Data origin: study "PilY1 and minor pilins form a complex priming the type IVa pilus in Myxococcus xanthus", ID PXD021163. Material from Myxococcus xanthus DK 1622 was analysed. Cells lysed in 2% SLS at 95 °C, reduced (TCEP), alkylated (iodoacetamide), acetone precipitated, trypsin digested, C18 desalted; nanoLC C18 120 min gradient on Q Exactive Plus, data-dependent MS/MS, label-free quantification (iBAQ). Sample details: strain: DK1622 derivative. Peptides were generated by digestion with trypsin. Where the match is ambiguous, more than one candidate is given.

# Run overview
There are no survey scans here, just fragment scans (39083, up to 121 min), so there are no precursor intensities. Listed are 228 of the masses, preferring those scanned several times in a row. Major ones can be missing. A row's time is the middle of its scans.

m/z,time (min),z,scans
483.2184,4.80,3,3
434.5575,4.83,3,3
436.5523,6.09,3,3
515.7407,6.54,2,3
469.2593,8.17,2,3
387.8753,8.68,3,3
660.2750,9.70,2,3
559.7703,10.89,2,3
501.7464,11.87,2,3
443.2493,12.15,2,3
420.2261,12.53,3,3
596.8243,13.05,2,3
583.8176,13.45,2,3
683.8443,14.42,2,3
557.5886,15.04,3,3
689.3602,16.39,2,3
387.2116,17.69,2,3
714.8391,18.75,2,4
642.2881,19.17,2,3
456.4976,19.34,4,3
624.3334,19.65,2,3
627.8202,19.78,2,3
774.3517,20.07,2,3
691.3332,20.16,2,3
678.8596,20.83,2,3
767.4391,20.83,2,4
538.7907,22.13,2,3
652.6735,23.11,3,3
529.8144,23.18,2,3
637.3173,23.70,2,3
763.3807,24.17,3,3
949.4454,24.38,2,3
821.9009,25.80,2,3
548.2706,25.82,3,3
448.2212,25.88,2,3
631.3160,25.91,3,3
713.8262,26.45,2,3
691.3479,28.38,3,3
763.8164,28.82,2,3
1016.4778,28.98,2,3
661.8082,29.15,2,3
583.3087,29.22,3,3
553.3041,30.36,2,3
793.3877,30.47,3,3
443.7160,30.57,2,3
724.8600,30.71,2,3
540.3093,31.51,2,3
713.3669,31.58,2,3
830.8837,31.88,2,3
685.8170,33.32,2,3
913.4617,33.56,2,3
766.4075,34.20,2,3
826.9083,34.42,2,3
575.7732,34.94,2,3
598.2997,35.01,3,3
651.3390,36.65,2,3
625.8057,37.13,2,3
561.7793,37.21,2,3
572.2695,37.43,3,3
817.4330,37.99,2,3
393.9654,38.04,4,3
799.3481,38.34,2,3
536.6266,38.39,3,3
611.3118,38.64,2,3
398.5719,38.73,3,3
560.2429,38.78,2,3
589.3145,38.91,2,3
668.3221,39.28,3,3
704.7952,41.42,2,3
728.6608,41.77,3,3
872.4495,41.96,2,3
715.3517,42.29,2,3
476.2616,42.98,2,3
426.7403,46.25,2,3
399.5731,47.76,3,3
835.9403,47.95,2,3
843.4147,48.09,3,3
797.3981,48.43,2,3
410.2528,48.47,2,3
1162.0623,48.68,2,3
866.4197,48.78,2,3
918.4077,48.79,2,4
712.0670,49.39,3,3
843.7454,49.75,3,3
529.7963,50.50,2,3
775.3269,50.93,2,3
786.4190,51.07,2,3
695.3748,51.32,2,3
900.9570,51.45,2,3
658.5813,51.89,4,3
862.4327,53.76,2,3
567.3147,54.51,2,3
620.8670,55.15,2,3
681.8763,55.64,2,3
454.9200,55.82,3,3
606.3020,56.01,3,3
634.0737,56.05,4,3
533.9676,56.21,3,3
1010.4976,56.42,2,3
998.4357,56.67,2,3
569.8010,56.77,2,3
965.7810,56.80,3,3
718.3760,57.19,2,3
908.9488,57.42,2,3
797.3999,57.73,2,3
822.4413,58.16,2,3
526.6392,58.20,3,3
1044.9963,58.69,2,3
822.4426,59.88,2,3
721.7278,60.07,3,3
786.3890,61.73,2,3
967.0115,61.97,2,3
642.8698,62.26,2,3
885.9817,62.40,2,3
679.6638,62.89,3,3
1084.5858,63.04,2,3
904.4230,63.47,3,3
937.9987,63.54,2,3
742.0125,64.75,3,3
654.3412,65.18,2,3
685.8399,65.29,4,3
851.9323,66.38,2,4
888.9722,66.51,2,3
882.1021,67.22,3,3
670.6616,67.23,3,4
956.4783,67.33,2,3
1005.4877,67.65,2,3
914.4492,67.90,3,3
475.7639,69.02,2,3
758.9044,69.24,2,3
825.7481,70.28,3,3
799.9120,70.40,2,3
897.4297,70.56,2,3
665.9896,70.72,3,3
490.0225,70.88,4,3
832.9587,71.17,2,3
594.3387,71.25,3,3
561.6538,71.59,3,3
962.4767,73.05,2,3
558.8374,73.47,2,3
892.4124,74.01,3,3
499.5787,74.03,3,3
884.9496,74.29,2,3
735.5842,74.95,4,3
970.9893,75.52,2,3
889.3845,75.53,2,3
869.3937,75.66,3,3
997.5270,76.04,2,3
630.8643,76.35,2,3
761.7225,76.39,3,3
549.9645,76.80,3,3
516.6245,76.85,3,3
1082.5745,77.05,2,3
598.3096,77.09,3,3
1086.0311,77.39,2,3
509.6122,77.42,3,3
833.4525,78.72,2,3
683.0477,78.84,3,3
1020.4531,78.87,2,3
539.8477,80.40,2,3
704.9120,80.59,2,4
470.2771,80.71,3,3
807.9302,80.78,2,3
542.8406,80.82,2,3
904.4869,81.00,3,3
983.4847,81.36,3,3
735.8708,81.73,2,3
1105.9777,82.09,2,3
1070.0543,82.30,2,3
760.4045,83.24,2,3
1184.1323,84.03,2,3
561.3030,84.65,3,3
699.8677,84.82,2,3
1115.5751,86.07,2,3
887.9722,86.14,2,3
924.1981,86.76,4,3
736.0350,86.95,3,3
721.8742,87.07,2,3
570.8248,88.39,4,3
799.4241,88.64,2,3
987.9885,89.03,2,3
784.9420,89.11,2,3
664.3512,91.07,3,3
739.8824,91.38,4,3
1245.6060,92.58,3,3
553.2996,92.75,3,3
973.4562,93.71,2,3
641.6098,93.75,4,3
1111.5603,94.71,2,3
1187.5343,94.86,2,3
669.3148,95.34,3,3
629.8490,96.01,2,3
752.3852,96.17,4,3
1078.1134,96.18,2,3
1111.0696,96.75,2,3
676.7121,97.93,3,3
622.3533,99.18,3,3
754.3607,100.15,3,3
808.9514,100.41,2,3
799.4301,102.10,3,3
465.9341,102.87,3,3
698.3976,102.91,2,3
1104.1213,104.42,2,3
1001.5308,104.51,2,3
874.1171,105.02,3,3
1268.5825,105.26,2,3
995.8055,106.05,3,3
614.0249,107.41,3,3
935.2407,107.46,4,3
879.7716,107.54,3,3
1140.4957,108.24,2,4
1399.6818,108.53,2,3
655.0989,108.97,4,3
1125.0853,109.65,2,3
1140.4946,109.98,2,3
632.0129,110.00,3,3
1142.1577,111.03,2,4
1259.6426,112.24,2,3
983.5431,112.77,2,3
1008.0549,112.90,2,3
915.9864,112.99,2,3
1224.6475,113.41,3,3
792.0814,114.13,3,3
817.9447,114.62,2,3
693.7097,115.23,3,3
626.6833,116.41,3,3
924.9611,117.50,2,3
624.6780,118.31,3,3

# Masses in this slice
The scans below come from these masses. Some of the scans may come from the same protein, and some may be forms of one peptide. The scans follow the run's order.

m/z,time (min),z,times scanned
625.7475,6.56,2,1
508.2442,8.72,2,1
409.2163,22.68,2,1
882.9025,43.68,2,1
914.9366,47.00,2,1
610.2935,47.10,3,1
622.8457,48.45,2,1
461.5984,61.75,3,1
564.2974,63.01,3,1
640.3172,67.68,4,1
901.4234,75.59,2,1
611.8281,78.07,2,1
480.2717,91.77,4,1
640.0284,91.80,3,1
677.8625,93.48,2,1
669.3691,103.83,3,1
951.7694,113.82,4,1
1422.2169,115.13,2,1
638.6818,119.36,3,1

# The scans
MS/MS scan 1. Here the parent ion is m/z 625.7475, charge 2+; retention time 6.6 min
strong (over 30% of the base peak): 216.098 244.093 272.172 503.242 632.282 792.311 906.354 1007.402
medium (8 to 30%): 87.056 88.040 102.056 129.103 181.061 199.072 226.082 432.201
Putative IDs:
1. NETNC[Carbamidomethyl]EAC[Carbamidomethyl]PR (prob. 99%)
From: Beta-hydroxylase, aspartyl/asparaginyl family (MXAN_4419, Q1D433)
Fragment ions: a(1) at 87.056; immonium E at 102.056; a(2) at 216.098; b(2)-H2O at 226.082; b(2) at 244.093; y(2) at 272.172; y(3) at 432.201; y(4) at 503.242; y(5) at 632.282; y(6) at 792.311; y(7) at 906.354; y(8) at 1007.402

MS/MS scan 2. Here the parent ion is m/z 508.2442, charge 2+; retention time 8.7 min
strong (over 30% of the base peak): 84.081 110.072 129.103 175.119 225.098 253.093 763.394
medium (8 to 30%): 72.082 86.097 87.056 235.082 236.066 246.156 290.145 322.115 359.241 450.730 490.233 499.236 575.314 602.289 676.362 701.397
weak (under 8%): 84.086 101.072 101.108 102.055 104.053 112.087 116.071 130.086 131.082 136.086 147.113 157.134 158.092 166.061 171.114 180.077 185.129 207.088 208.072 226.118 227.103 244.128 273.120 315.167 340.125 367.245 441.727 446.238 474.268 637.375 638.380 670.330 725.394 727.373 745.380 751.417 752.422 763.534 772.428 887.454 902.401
Putative IDs:
1. DHSTTDLAR (prob. 99%)
From: D-beta-D-heptose 1-phosphate adenosyltransferase (MXAN_4709, Q1D3A2)
Fragment ions: immonium L/I at 86.097; immonium H at 110.072; immonium R-NH3 at 112.087; LA-CO internal at 157.134; y(1)-NH3 at 158.092; y(1) at 175.119; LA internal at 185.129; a(2) at 225.098; b(2)-H2O at 235.082; y(2) at 246.156; b(2) at 253.093; b(3)-H2O at 322.115; b(3) at 340.125; y(3) at 359.241; y(8)-H2O 2+ at 441.727; y(8) 2+ at 450.730; y(4) at 474.268; p-H2O 2+ at 499.236; y(5) at 575.314; y(6) at 676.362; y(7)-H2O at 745.380; y(7) at 763.394
Likely also present: RPLVGNNVSHANNK (3+), giving y(1) at 147.113; b(3) at 367.245; y(4) at 446.238; b(6) at 637.375; y(6) at 670.330; b(7) at 751.417

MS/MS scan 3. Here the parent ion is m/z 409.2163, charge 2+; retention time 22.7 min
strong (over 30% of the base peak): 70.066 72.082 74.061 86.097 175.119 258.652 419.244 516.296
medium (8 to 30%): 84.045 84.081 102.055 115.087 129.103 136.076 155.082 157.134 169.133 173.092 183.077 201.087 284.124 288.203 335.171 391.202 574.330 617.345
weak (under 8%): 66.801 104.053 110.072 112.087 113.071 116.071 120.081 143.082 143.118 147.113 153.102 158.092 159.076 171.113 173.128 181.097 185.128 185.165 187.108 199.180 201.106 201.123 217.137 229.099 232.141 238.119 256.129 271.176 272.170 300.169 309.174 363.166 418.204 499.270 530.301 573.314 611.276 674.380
Putative IDs:
1. EATPMLR (prob. 99%)
From: Beta-hydroxylase, aspartyl/asparaginyl family (MXAN_4419, Q1D433)
Fragment ions: immonium P at 70.066; immonium T at 74.061; immonium E-H2O at 84.045; immonium L/I at 86.097; a(1) at 102.055; immonium M at 104.053; immonium R-NH3 at 112.087; y(1)-NH3 at 158.092; a(2) at 173.092; y(1) at 175.119; b(2)-H2O at 183.077; b(2) at 201.087; PM-CO internal at 201.106; PM internal at 229.099; y(4) 2+ at 258.652; y(2)-NH3 at 271.176; b(3)-H2O at 284.124; y(2) at 288.203; y(5)-H2O 2+ at 300.169; y(5) 2+ at 309.174; y(3) at 419.244; y(4)-NH3 at 499.270; y(4) at 516.296; y(5) at 617.345

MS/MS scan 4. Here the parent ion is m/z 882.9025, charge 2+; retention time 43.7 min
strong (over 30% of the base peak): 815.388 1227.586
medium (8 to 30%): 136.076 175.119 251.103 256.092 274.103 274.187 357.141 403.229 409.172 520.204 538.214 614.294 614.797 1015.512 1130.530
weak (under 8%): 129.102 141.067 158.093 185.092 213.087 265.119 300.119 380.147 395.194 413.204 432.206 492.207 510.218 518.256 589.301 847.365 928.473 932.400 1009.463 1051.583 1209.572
Putative IDs:
1. GTDYTPDSIPEADEVR (prob. 99%)
From: D-beta-D-heptose 1-phosphate adenosyltransferase (MXAN_4709, Q1D3A2)
Fragment ions: immonium Y at 136.076; b(2)-H2O at 141.067; y(1)-NH3 at 158.093; y(1) at 175.119; PD-CO internal at 185.092; PD internal at 213.087; b(3)-H2O at 256.092; YT internal at 265.119; b(3) at 274.103; y(2) at 274.187; PDS internal at 300.119; TDY internal at 380.147; y(3) at 403.229; PDSI internal at 413.204; a(5) at 510.218; y(4) at 518.256; b(5)-H2O at 520.204; b(5) at 538.214; y(11) 2+ at 614.294; y(11) 2+ 13C at 614.797; y(7) at 815.388; y(8) at 928.473; b(9)-H2O at 932.400; y(9) at 1015.512; y(10) at 1130.530; y(11)-H2O at 1209.572; y(11) at 1227.586

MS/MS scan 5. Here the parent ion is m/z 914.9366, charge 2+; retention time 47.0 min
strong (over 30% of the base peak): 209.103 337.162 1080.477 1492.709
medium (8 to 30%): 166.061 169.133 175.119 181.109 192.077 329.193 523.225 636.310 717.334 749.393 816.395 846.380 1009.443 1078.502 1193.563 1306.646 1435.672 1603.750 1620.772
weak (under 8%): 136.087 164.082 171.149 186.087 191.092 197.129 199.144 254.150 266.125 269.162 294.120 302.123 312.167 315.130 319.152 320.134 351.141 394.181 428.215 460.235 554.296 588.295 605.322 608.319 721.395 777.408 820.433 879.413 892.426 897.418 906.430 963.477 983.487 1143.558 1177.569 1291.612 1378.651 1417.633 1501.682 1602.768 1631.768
Putative IDs:
1. AHQGELLAYEEQMPGR (prob. 99%)
From: Beta-hydroxylase, aspartyl/asparaginyl family (MXAN_4419, Q1D433)
Fragment ions: y(1) at 175.119; a(2) at 181.109; QG internal at 186.087; b(2)-H2O at 191.092; b(2) at 209.103; HQ internal at 266.125; y(3)-NH3 at 312.167; QGE internal at 315.130; b(3)-H2O at 319.152; b(3)-NH3 at 320.134; y(3) at 329.193; b(3) at 337.162; b(4) at 394.181; QGEL internal at 428.215; y(4) at 460.235; b(5) at 523.225; y(5) at 588.295; a(6) at 608.319; b(6) at 636.310; y(6) at 717.334; a(7) at 721.395; b(7) at 749.393; b(8) at 820.433; y(7) at 846.380; y(15) 2+ at 879.413; p-NH3 2+ at 906.430; b(9) at 983.487; y(8) at 1009.443; y(9) at 1080.477; y(10) at 1193.563; y(11) at 1306.646; y(13) at 1492.709; y(14)-H2O at 1602.768; y(14)-NH3 at 1603.750; y(14) at 1620.772

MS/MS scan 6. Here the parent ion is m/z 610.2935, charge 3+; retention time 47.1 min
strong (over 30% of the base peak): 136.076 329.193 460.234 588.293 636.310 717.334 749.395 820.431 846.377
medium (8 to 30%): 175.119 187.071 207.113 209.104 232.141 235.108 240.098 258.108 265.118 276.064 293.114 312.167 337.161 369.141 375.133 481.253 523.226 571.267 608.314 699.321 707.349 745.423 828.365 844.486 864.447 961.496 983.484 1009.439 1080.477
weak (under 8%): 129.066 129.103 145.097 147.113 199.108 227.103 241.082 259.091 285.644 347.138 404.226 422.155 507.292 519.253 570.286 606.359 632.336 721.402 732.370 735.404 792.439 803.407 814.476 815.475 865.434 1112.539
Same neutral mass as scan 5, at another charge and at about the same time. Shared peaks include scan 5's y(1), y(3), y(4), y(5), y(6), y(7), y(8) and y(9).
Putative IDs:
1. AHQGELLAYEEQMPGR (prob. 99%)
From: Beta-hydroxylase, aspartyl/asparaginyl family (MXAN_4419, Q1D433)
Fragment ions: immonium Y at 136.076; y(1) at 175.119; GE internal at 187.071; AY-CO internal at 207.113; b(2) at 209.104; y(2) at 232.141; AY internal at 235.108; EQ-H2O internal at 240.098; EE-H2O internal at 241.082; EQ internal at 258.108; EE internal at 259.091; YE-CO internal at 265.118; YE internal at 293.114; y(3)-NH3 at 312.167; y(3) at 329.193; b(3) at 337.161; YEE internal at 422.155; y(4) at 460.234; b(5) at 523.226; y(5)-NH3 at 571.267; y(5) at 588.293; a(6) at 608.314; b(6) at 636.310; y(6)-H2O at 699.321; y(6) at 717.334; a(7) at 721.402; b(7)-NH3 at 732.370; b(7) at 749.395; a(8) at 792.439; b(8)-NH3 at 803.407; b(8) at 820.431; y(7)-H2O at 828.365; y(7) at 846.377; y(8) at 1009.439; y(9) at 1080.477; b(10) at 1112.539

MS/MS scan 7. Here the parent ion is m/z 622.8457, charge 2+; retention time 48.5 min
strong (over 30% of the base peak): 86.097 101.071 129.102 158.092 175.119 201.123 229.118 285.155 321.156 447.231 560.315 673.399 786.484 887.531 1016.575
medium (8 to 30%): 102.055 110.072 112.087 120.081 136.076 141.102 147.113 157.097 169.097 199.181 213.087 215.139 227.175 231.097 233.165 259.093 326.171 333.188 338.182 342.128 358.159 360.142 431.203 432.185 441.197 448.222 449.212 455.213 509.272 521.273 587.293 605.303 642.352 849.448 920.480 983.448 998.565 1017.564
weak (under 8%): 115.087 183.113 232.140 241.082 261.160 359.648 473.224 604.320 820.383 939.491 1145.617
Putative IDs:
1. VEETLLINTGR (prob. 99%)
From: Beta-hydroxylase, aspartyl/asparaginyl family (MXAN_4419, Q1D433)
Fragment ions: immonium L/I at 86.097; immonium E at 102.055; immonium R-NH3 at 112.087; y(1)-NH3 at 158.092; y(1) at 175.119; LL-CO internal at 199.181; a(2) at 201.123; ET-H2O internal at 213.087; TL internal at 215.139; LL internal at 227.175; b(2) at 229.118; ET internal at 231.097; y(2) at 232.140; EE-H2O internal at 241.082; EE internal at 259.093; y(3) at 333.188; EET-H2O internal at 342.128; b(3) at 358.159; EET internal at 360.142; b(4)-H2O at 441.197; y(4) at 447.231; EETL internal at 473.224; y(5) at 560.315; y(6) at 673.399; y(7) at 786.484; y(8) at 887.531; y(9)-H2O at 998.565; y(9) at 1016.575; y(10) at 1145.617

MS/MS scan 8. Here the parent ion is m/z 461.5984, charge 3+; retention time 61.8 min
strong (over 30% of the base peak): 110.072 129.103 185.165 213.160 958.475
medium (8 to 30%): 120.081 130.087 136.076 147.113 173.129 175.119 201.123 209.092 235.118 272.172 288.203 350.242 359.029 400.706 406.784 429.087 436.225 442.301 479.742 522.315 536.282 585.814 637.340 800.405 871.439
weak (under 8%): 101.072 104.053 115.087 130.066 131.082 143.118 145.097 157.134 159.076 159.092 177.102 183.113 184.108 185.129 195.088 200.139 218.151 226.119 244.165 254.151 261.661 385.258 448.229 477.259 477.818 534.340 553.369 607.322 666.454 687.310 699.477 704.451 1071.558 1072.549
Putative IDs:
1. VLVLSAYDHLPR (prob. 99%)
From: HNH endonuclease domain protein (MXAN_3347, Q1D728)
Fragment ions: immonium H at 110.072; SA-CO internal at 131.082; immonium Y at 136.076; SA internal at 159.076; LS-CO internal at 173.129; y(1) at 175.119; LS-H2O internal at 183.113; a(2) at 185.165; LS internal at 201.123; b(2) at 213.160; y(4) 2+ at 261.661; y(2) at 272.172; y(3) at 385.258; y(6) 2+ at 400.706; y(7) 2+ at 436.225; y(8) 2+ at 479.742; y(4) at 522.315; y(9) 2+ at 536.282; y(10) 2+ at 585.814; y(5) at 637.340; y(6) at 800.405; y(7) at 871.439; y(8) at 958.475; y(9) at 1071.558

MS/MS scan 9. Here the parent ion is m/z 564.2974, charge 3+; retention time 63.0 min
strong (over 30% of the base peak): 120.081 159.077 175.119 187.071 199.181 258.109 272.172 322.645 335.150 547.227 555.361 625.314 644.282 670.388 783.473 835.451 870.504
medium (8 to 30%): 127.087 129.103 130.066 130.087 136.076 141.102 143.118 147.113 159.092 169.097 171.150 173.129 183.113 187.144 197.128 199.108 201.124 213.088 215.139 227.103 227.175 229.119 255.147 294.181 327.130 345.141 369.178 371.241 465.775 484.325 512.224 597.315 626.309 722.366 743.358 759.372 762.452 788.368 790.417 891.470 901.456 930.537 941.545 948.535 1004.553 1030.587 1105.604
Putative IDs:
1. LTC[Carbamidomethyl]HLPLIVPPDC[Carbamidomethyl]R (prob. 99%)
From: Beta-hydroxylase, aspartyl/asparaginyl family (MXAN_4419, Q1D433)
Fragment ions: y(1) at 175.119; a(2) at 187.144; b(2)-H2O at 197.128; b(2) at 215.139; VPP internal at 294.181; y(5) 2+ at 322.645; y(2) at 335.150; b(4) at 512.224; y(4) at 547.227; a(5) at 597.315; b(5) at 625.314; y(5) at 644.282; b(6) at 722.366; y(6) at 743.358; b(7) at 835.451; b(8) at 948.535
Likely also present: DAASLDALVPR (2+), giving b(2) at 187.071; b(3) at 258.109; y(2) at 272.172; b(4) at 345.141; y(3) at 371.241; y(4) at 484.325; y(5) at 555.361; y(6) at 670.388; y(7) at 783.473; y(8) at 870.504; y(9) at 941.545

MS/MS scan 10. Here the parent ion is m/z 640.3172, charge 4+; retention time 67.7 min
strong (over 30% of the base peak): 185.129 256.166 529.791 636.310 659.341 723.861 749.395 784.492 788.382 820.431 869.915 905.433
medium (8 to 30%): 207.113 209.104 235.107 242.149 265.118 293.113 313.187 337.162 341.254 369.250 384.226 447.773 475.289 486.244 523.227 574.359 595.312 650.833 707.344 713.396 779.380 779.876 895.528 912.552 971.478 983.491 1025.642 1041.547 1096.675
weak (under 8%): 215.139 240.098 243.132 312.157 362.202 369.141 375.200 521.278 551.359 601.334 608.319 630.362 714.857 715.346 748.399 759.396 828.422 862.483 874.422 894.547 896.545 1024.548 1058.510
Compared with scan 6, the neutral mass is about 729.38 Da heavier. The peaks in common include that scan's b(2), b(3), b(5), b(6), b(7) and b(8).
Putative IDs:
1. AHQGELLAYEEQMPGRFPTLDR (prob. 99%)
From: Beta-hydroxylase, aspartyl/asparaginyl family (MXAN_4419, Q1D433)
Fragment ions: AY-CO internal at 207.113; b(2) at 209.104; TL internal at 215.139; AY internal at 235.107; EL internal at 243.132; YE-CO internal at 265.118; YE internal at 293.113; b(3) at 337.162; b(7) 2+ at 375.200; y(9)-NH3 2+ at 521.278; b(5) at 523.227; y(9) 2+ at 529.791; y(10) 2+ at 595.312; y(5) at 601.334; a(6) at 608.319; b(6) at 636.310; y(11)-NH3 2+ at 650.833; y(11) 2+ at 659.341; y(12)-H2O 2+ at 714.857; y(12)-NH3 2+ at 715.346; y(12) 2+ at 723.861; y(6) at 748.399; b(7) at 749.395; y(13)-H2O 2+ at 779.380; y(13)-NH3 2+ at 779.876; y(13) 2+ at 788.382; b(8) at 820.431; y(14) 2+ at 869.915; y(15) 2+ at 905.433; b(9) at 983.491; y(9)-NH3 at 1041.547
Likely also present: ALAIQPIVLQSK (2+), giving b(2) at 185.129; b(3) at 256.166; y(3) at 362.202; b(4) at 369.250; y(4) at 475.289; y(5) at 574.359; y(7) at 784.492; y(8) at 912.552; y(9) at 1025.642; y(10) at 1096.675

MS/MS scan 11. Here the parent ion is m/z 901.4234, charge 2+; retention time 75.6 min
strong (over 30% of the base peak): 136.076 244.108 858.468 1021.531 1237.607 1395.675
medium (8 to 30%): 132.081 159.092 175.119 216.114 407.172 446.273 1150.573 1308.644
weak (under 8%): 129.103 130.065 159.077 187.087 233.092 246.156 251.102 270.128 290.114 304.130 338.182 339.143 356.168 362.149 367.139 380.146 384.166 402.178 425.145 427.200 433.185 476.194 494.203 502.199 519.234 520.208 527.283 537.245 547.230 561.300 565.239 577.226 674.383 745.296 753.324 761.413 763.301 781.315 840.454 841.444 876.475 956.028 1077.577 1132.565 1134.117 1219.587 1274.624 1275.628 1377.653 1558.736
Putative IDs:
1. GWYSASEYPSLDSLAR (prob. 99%)
From: Beta-hydroxylase, aspartyl/asparaginyl family (MXAN_4419, Q1D433)
Fragment ions: immonium Y at 136.076; SA internal at 159.077; immonium W at 159.092; y(1) at 175.119; a(2) at 216.114; YS-H2O internal at 233.092; b(2) at 244.108; y(2) at 246.156; YS internal at 251.102; SEY internal at 380.146; b(3) at 407.172; y(4) at 446.273; b(4)-H2O at 476.194; b(4) at 494.203; a(5) at 537.245; b(5)-H2O at 547.230; y(5) at 561.300; b(5) at 565.239; y(6) at 674.383; a(7) at 753.324; y(7) at 761.413; b(7)-H2O at 763.301; b(7) at 781.315; y(8)-H2O at 840.454; y(8)-NH3 at 841.444; y(8) at 858.468; y(9) at 1021.531; y(10)-H2O at 1132.565; y(10) at 1150.573; y(11)-H2O at 1219.587; y(11) at 1237.607; y(12) at 1308.644; y(13)-H2O at 1377.653; y(13) at 1395.675; y(14) at 1558.736

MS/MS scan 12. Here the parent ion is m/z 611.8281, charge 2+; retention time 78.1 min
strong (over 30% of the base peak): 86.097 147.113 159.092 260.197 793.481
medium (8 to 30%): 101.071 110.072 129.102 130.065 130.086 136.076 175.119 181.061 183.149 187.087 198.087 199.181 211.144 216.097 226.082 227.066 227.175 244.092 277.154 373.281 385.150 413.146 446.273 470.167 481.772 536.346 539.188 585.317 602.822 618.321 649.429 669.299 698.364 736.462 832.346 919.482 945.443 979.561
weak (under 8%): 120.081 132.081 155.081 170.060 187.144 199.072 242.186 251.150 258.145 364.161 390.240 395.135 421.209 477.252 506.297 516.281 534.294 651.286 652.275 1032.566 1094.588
Putative IDs:
1. QDWGSLYLLK (prob. 99%)
From: Beta-hydroxylase, aspartyl/asparaginyl family (MXAN_4419, Q1D433)
Fragment ions: immonium L/I at 86.097; a(1) at 101.071; y(1)-H2O at 129.102; y(1)-NH3 at 130.086; immonium Y at 136.076; y(1) at 147.113; immonium W at 159.092; LL-CO internal at 199.181; a(2) at 216.097; b(2)-H2O at 226.082; b(2)-NH3 at 227.066; LL internal at 227.175; y(2)-H2O at 242.186; b(2) at 244.092; GSL internal at 258.145; y(2) at 260.197; LY internal at 277.154; y(3) at 373.281; LYL internal at 390.240; b(3)-NH3 at 413.146; GSLY internal at 421.209; b(4)-NH3 at 470.167; y(8)-NH3 2+ at 481.772; y(4) at 536.346; p-H2O 2+ at 602.822; y(5) at 649.429; b(6)-H2O at 669.299; y(6) at 736.462; y(7) at 793.481; b(8)-H2O at 945.443; y(8) at 979.561; y(9) at 1094.588

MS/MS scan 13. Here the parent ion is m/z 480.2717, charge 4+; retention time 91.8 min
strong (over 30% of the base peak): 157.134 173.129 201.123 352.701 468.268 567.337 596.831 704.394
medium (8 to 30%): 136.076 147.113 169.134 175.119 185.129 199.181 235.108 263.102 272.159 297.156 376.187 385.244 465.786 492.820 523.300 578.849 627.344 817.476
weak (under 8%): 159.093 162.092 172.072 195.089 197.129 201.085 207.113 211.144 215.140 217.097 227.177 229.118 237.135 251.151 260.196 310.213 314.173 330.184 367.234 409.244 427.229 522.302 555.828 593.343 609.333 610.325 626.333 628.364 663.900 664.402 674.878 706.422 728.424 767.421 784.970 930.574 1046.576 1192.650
Putative IDs:
1. TVALANGVFDLLHVGHVR (prob. 99%)
From: D-beta-D-heptose 1-phosphate adenosyltransferase (MXAN_4709, Q1D3A2)
Fragment ions: AL-CO internal at 157.134; NG internal at 172.072; a(2) at 173.129; y(1) at 175.119; AL internal at 185.129; GH internal at 195.089; LL-CO internal at 199.181; b(2) at 201.123; LL internal at 227.177; DL internal at 229.118; FD-CO internal at 235.108; HV internal at 237.135; LH internal at 251.151; FD internal at 263.102; b(3) at 272.159; y(6) 2+ at 352.701; b(4)-H2O at 367.234; FDL internal at 376.187; b(4) at 385.244; y(7) 2+ at 409.244; y(8) 2+ at 465.786; y(4) at 468.268; y(9) 2+ at 523.300; y(5) at 567.337; y(10) 2+ at 596.831; b(7)-H2O at 609.333; b(7)-NH3 at 610.325; b(7) at 627.344; y(12) 2+ at 674.878; y(6) at 704.394; y(14) 2+ at 767.421; y(7) at 817.476; y(8) at 930.574; y(10) at 1192.650

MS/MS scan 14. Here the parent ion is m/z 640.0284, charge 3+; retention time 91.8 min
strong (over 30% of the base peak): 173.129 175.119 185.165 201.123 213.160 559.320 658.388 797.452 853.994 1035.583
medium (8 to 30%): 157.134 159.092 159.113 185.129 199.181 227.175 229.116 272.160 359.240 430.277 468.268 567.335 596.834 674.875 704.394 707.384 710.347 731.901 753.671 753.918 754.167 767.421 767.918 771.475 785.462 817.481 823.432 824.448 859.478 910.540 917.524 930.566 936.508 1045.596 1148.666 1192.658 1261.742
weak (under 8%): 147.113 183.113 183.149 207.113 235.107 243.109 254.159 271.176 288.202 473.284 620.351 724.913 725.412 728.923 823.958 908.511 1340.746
The same neutral mass as scan 13, in a different charge state and at about the same time. Shared peaks include scan 13's y(5), y(6), y(7), y(8), y(10), y(10) 2+, y(12) 2+ and y(14) 2+.
Putative IDs:
1. TVALANGVFDLLHVGHVR (prob. 99%)
From: D-beta-D-heptose 1-phosphate adenosyltransferase (MXAN_4709, Q1D3A2)
Fragment ions: a(2) at 173.129; y(1) at 175.119; b(2)-H2O at 183.113; b(2) at 201.123; ANG internal at 243.109; b(3) at 272.160; y(4) at 468.268; y(5) at 567.335; y(10) 2+ at 596.834; y(12) 2+ at 674.875; y(6) at 704.394; y(13) 2+ at 731.901; y(14) 2+ at 767.421; y(14) 2+ 13C at 767.918; y(7) at 817.481; y(15) 2+ at 823.958; y(16) 2+ at 859.478; y(8) at 930.566; y(9) at 1045.596; y(10) at 1192.658
Likely also present: VLIPRPETELLVEAALR (3+), giving b(2) at 213.160; y(2) at 288.202; y(3) at 359.240; y(4) at 430.277; y(5) at 559.320; y(6) at 658.388; y(7) at 771.475; b(9) at 1035.583; b(10) at 1148.666; y(12) at 1340.746

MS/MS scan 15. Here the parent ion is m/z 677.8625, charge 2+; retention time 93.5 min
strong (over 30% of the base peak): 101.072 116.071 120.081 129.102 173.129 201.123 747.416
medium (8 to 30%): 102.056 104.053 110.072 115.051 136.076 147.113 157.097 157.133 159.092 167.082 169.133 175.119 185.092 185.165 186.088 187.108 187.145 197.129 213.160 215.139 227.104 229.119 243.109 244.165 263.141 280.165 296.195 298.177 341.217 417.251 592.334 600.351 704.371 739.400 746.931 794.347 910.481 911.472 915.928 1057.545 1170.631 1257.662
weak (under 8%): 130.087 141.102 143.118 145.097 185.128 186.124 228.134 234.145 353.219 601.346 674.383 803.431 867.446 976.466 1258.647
Putative IDs:
1. PSLFYFPGLGTR (prob. 99%)
From: Beta-hydroxylase, aspartyl/asparaginyl family (MXAN_4419, Q1D433)
Fragment ions: immonium F at 120.081; immonium Y at 136.076; a(2) at 157.097; b(2)-H2O at 167.082; y(1) at 175.119; b(2) at 185.092; GLG internal at 228.134; b(3)-H2O at 280.165; b(3) at 298.177; y(6) at 600.351; y(7) at 747.416; y(8) at 910.481; y(9) at 1057.545; y(10) at 1170.631; y(11) at 1257.662

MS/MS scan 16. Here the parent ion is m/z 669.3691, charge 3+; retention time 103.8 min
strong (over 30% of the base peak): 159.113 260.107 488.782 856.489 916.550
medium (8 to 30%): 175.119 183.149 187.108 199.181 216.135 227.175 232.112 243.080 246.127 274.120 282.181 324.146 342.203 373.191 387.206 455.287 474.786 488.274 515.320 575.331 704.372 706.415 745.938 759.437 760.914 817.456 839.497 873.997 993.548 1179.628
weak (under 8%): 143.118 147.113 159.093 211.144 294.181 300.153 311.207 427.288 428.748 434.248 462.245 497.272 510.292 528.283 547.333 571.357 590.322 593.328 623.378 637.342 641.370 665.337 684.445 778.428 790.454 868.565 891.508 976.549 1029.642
Putative IDs:
1. VC[Carbamidomethyl]LLLDIWHPGLTAIER (prob. 99%)
From: Beta-hydroxylase, aspartyl/asparaginyl family (MXAN_4419, Q1D433)
Fragment ions: immonium W at 159.093; y(1) at 175.119; a(2) at 232.112; b(2) at 260.107; LLD internal at 342.203; b(3) at 373.191; C[Carbamidomethyl]LL internal at 387.206; y(8) 2+ at 428.748; LLLD internal at 455.287; y(9) 2+ at 497.272; LDIW internal at 528.283; y(10) 2+ at 590.322; y(12) 2+ at 704.372; y(7) at 759.437; y(13) 2+ at 760.914; y(14) 2+ at 817.456; y(8) at 856.489; y(15) 2+ at 873.997; y(9) at 993.548; y(10) at 1179.628
Likely also present: SVSKLPGLGHIPIIGELFK (3+), giving y(1) at 147.113; b(2) at 187.108; y(2) at 294.181; b(5) at 515.320; y(5) at 593.328; y(6) at 706.415; b(9) at 839.497; y(8) at 916.550

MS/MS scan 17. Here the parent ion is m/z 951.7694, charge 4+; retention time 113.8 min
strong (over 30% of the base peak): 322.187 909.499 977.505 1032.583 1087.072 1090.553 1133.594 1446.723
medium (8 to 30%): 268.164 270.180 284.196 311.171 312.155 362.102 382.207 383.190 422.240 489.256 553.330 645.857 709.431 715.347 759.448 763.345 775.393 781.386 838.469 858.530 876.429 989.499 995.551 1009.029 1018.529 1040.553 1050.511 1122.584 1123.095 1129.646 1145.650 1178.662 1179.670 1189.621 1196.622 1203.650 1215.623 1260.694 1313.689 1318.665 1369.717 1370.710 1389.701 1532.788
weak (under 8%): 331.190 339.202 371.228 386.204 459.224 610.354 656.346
Putative IDs: none found

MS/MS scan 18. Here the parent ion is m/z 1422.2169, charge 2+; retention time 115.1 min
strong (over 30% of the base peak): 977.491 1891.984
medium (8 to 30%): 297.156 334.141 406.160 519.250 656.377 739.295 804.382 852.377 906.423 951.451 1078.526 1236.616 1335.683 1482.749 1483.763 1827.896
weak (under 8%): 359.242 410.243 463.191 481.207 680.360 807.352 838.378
Putative IDs: none found

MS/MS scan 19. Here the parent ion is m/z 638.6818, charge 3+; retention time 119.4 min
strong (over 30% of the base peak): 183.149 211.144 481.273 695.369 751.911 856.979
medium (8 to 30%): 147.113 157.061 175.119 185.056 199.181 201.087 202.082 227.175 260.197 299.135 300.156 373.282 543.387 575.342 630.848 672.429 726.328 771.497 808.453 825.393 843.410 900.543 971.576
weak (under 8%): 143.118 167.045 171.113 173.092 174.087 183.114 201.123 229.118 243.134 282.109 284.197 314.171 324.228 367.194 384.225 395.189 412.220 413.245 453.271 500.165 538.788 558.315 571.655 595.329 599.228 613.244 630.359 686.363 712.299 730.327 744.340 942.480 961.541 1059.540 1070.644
Putative IDs:
1. SNPIIEALDAAMIPFRR (prob. 99%)
From: Beta-hydroxylase, aspartyl/asparaginyl family (MXAN_4419, Q1D433)
Fragment ions: EA-CO internal at 173.092; a(2) at 174.087; y(1) at 175.119; PI-CO internal at 183.149; b(2)-NH3 at 185.056; II-CO internal at 199.181; EA internal at 201.087; LD-CO internal at 201.123; b(2) at 202.082; PI internal at 211.144; II internal at 227.175; LD internal at 229.118; IE internal at 243.134; b(3)-NH3 at 282.109; b(3) at 299.135; ALD internal at 300.156; IEA internal at 314.171; PII internal at 324.228; a(4) at 384.225; b(4)-NH3 at 395.189; b(4) at 412.220; PIIE internal at 453.271; y(8) 2+ at 481.273; y(9) 2+ at 538.788; y(4)-NH3 at 558.315; y(15) 3+ at 571.655; y(4) at 575.342; y(10) 2+ at 595.329; y(11) 2+ at 630.848; y(12)-H2O 2+ at 686.363; y(12) 2+ at 695.369; y(13) 2+ at 751.911; y(14) 2+ at 808.453; y(15) 2+ at 856.979; y(8) at 961.541; y(9)-NH3 at 1059.540

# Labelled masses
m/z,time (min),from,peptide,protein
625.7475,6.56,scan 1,NETNC[Carbamidomethyl]EAC[Carbamidomethyl]PR,"Beta-hydroxylase, aspartyl/asparaginyl family (Q1D433)"
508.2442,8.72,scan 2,DHSTTDLAR,D-beta-D-heptose 1-phosphate adenosyltransferase (Q1D3A2)
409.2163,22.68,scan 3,EATPMLR,"Beta-hydroxylase, aspartyl/asparaginyl family (Q1D433)"
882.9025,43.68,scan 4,GTDYTPDSIPEADEVR,D-beta-D-heptose 1-phosphate adenosyltransferase (Q1D3A2)
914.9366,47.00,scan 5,AHQGELLAYEEQMPGR,"Beta-hydroxylase, aspartyl/asparaginyl family (Q1D433)"
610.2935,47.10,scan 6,AHQGELLAYEEQMPGR,"Beta-hydroxylase, aspartyl/asparaginyl family (Q1D433)"
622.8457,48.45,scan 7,VEETLLINTGR,"Beta-hydroxylase, aspartyl/asparaginyl family (Q1D433)"
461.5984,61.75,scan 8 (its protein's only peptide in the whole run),VLVLSAYDHLPR,HNH endonuclease domain protein (Q1D728) (rests on one peptide)
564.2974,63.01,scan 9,LTC[Carbamidomethyl]HLPLIVPPDC[Carbamidomethyl]R,"Beta-hydroxylase, aspartyl/asparaginyl family (Q1D433)"
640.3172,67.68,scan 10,AHQGELLAYEEQMPGRFPTLDR,"Beta-hydroxylase, aspartyl/asparaginyl family (Q1D433)"
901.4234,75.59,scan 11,GWYSASEYPSLDSLAR,"Beta-hydroxylase, aspartyl/asparaginyl family (Q1D433)"
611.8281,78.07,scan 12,QDWGSLYLLK,"Beta-hydroxylase, aspartyl/asparaginyl family (Q1D433)"
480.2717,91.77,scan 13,TVALANGVFDLLHVGHVR,D-beta-D-heptose 1-phosphate adenosyltransferase (Q1D3A2)
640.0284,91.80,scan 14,TVALANGVFDLLHVGHVR,D-beta-D-heptose 1-phosphate adenosyltransferase (Q1D3A2)
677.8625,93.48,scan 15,PSLFYFPGLGTR,"Beta-hydroxylase, aspartyl/asparaginyl family (Q1D433)"
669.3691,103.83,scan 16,VC[Carbamidomethyl]LLLDIWHPGLTAIER,"Beta-hydroxylase, aspartyl/asparaginyl family (Q1D433)"
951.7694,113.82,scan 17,unknown,-
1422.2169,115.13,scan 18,unknown,-
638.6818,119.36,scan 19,SNPIIEALDAAMIPFRR,"Beta-hydroxylase, aspartyl/asparaginyl family (Q1D433)"

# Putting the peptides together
- Scans 1, 3, 5, 6, 7, 9, 10, 11, 12, 15, 16 and 19: 11 peptides of Beta-hydroxylase, aspartyl/asparaginyl family (MXAN_4419, Q1D433). These scans cover residues 2-18, 28-38, 50-77, 81-87, 94-125, 130-139, 179-192 and 227-243 of its 274 residues.
- Scans 2, 4, 13 and 14: 3 peptides of D-beta-D-heptose 1-phosphate adenosyltransferase (MXAN_4709, Q1D3A2). These scans cover residues 26-43, 117-132 and 146-154 of its 162 residues.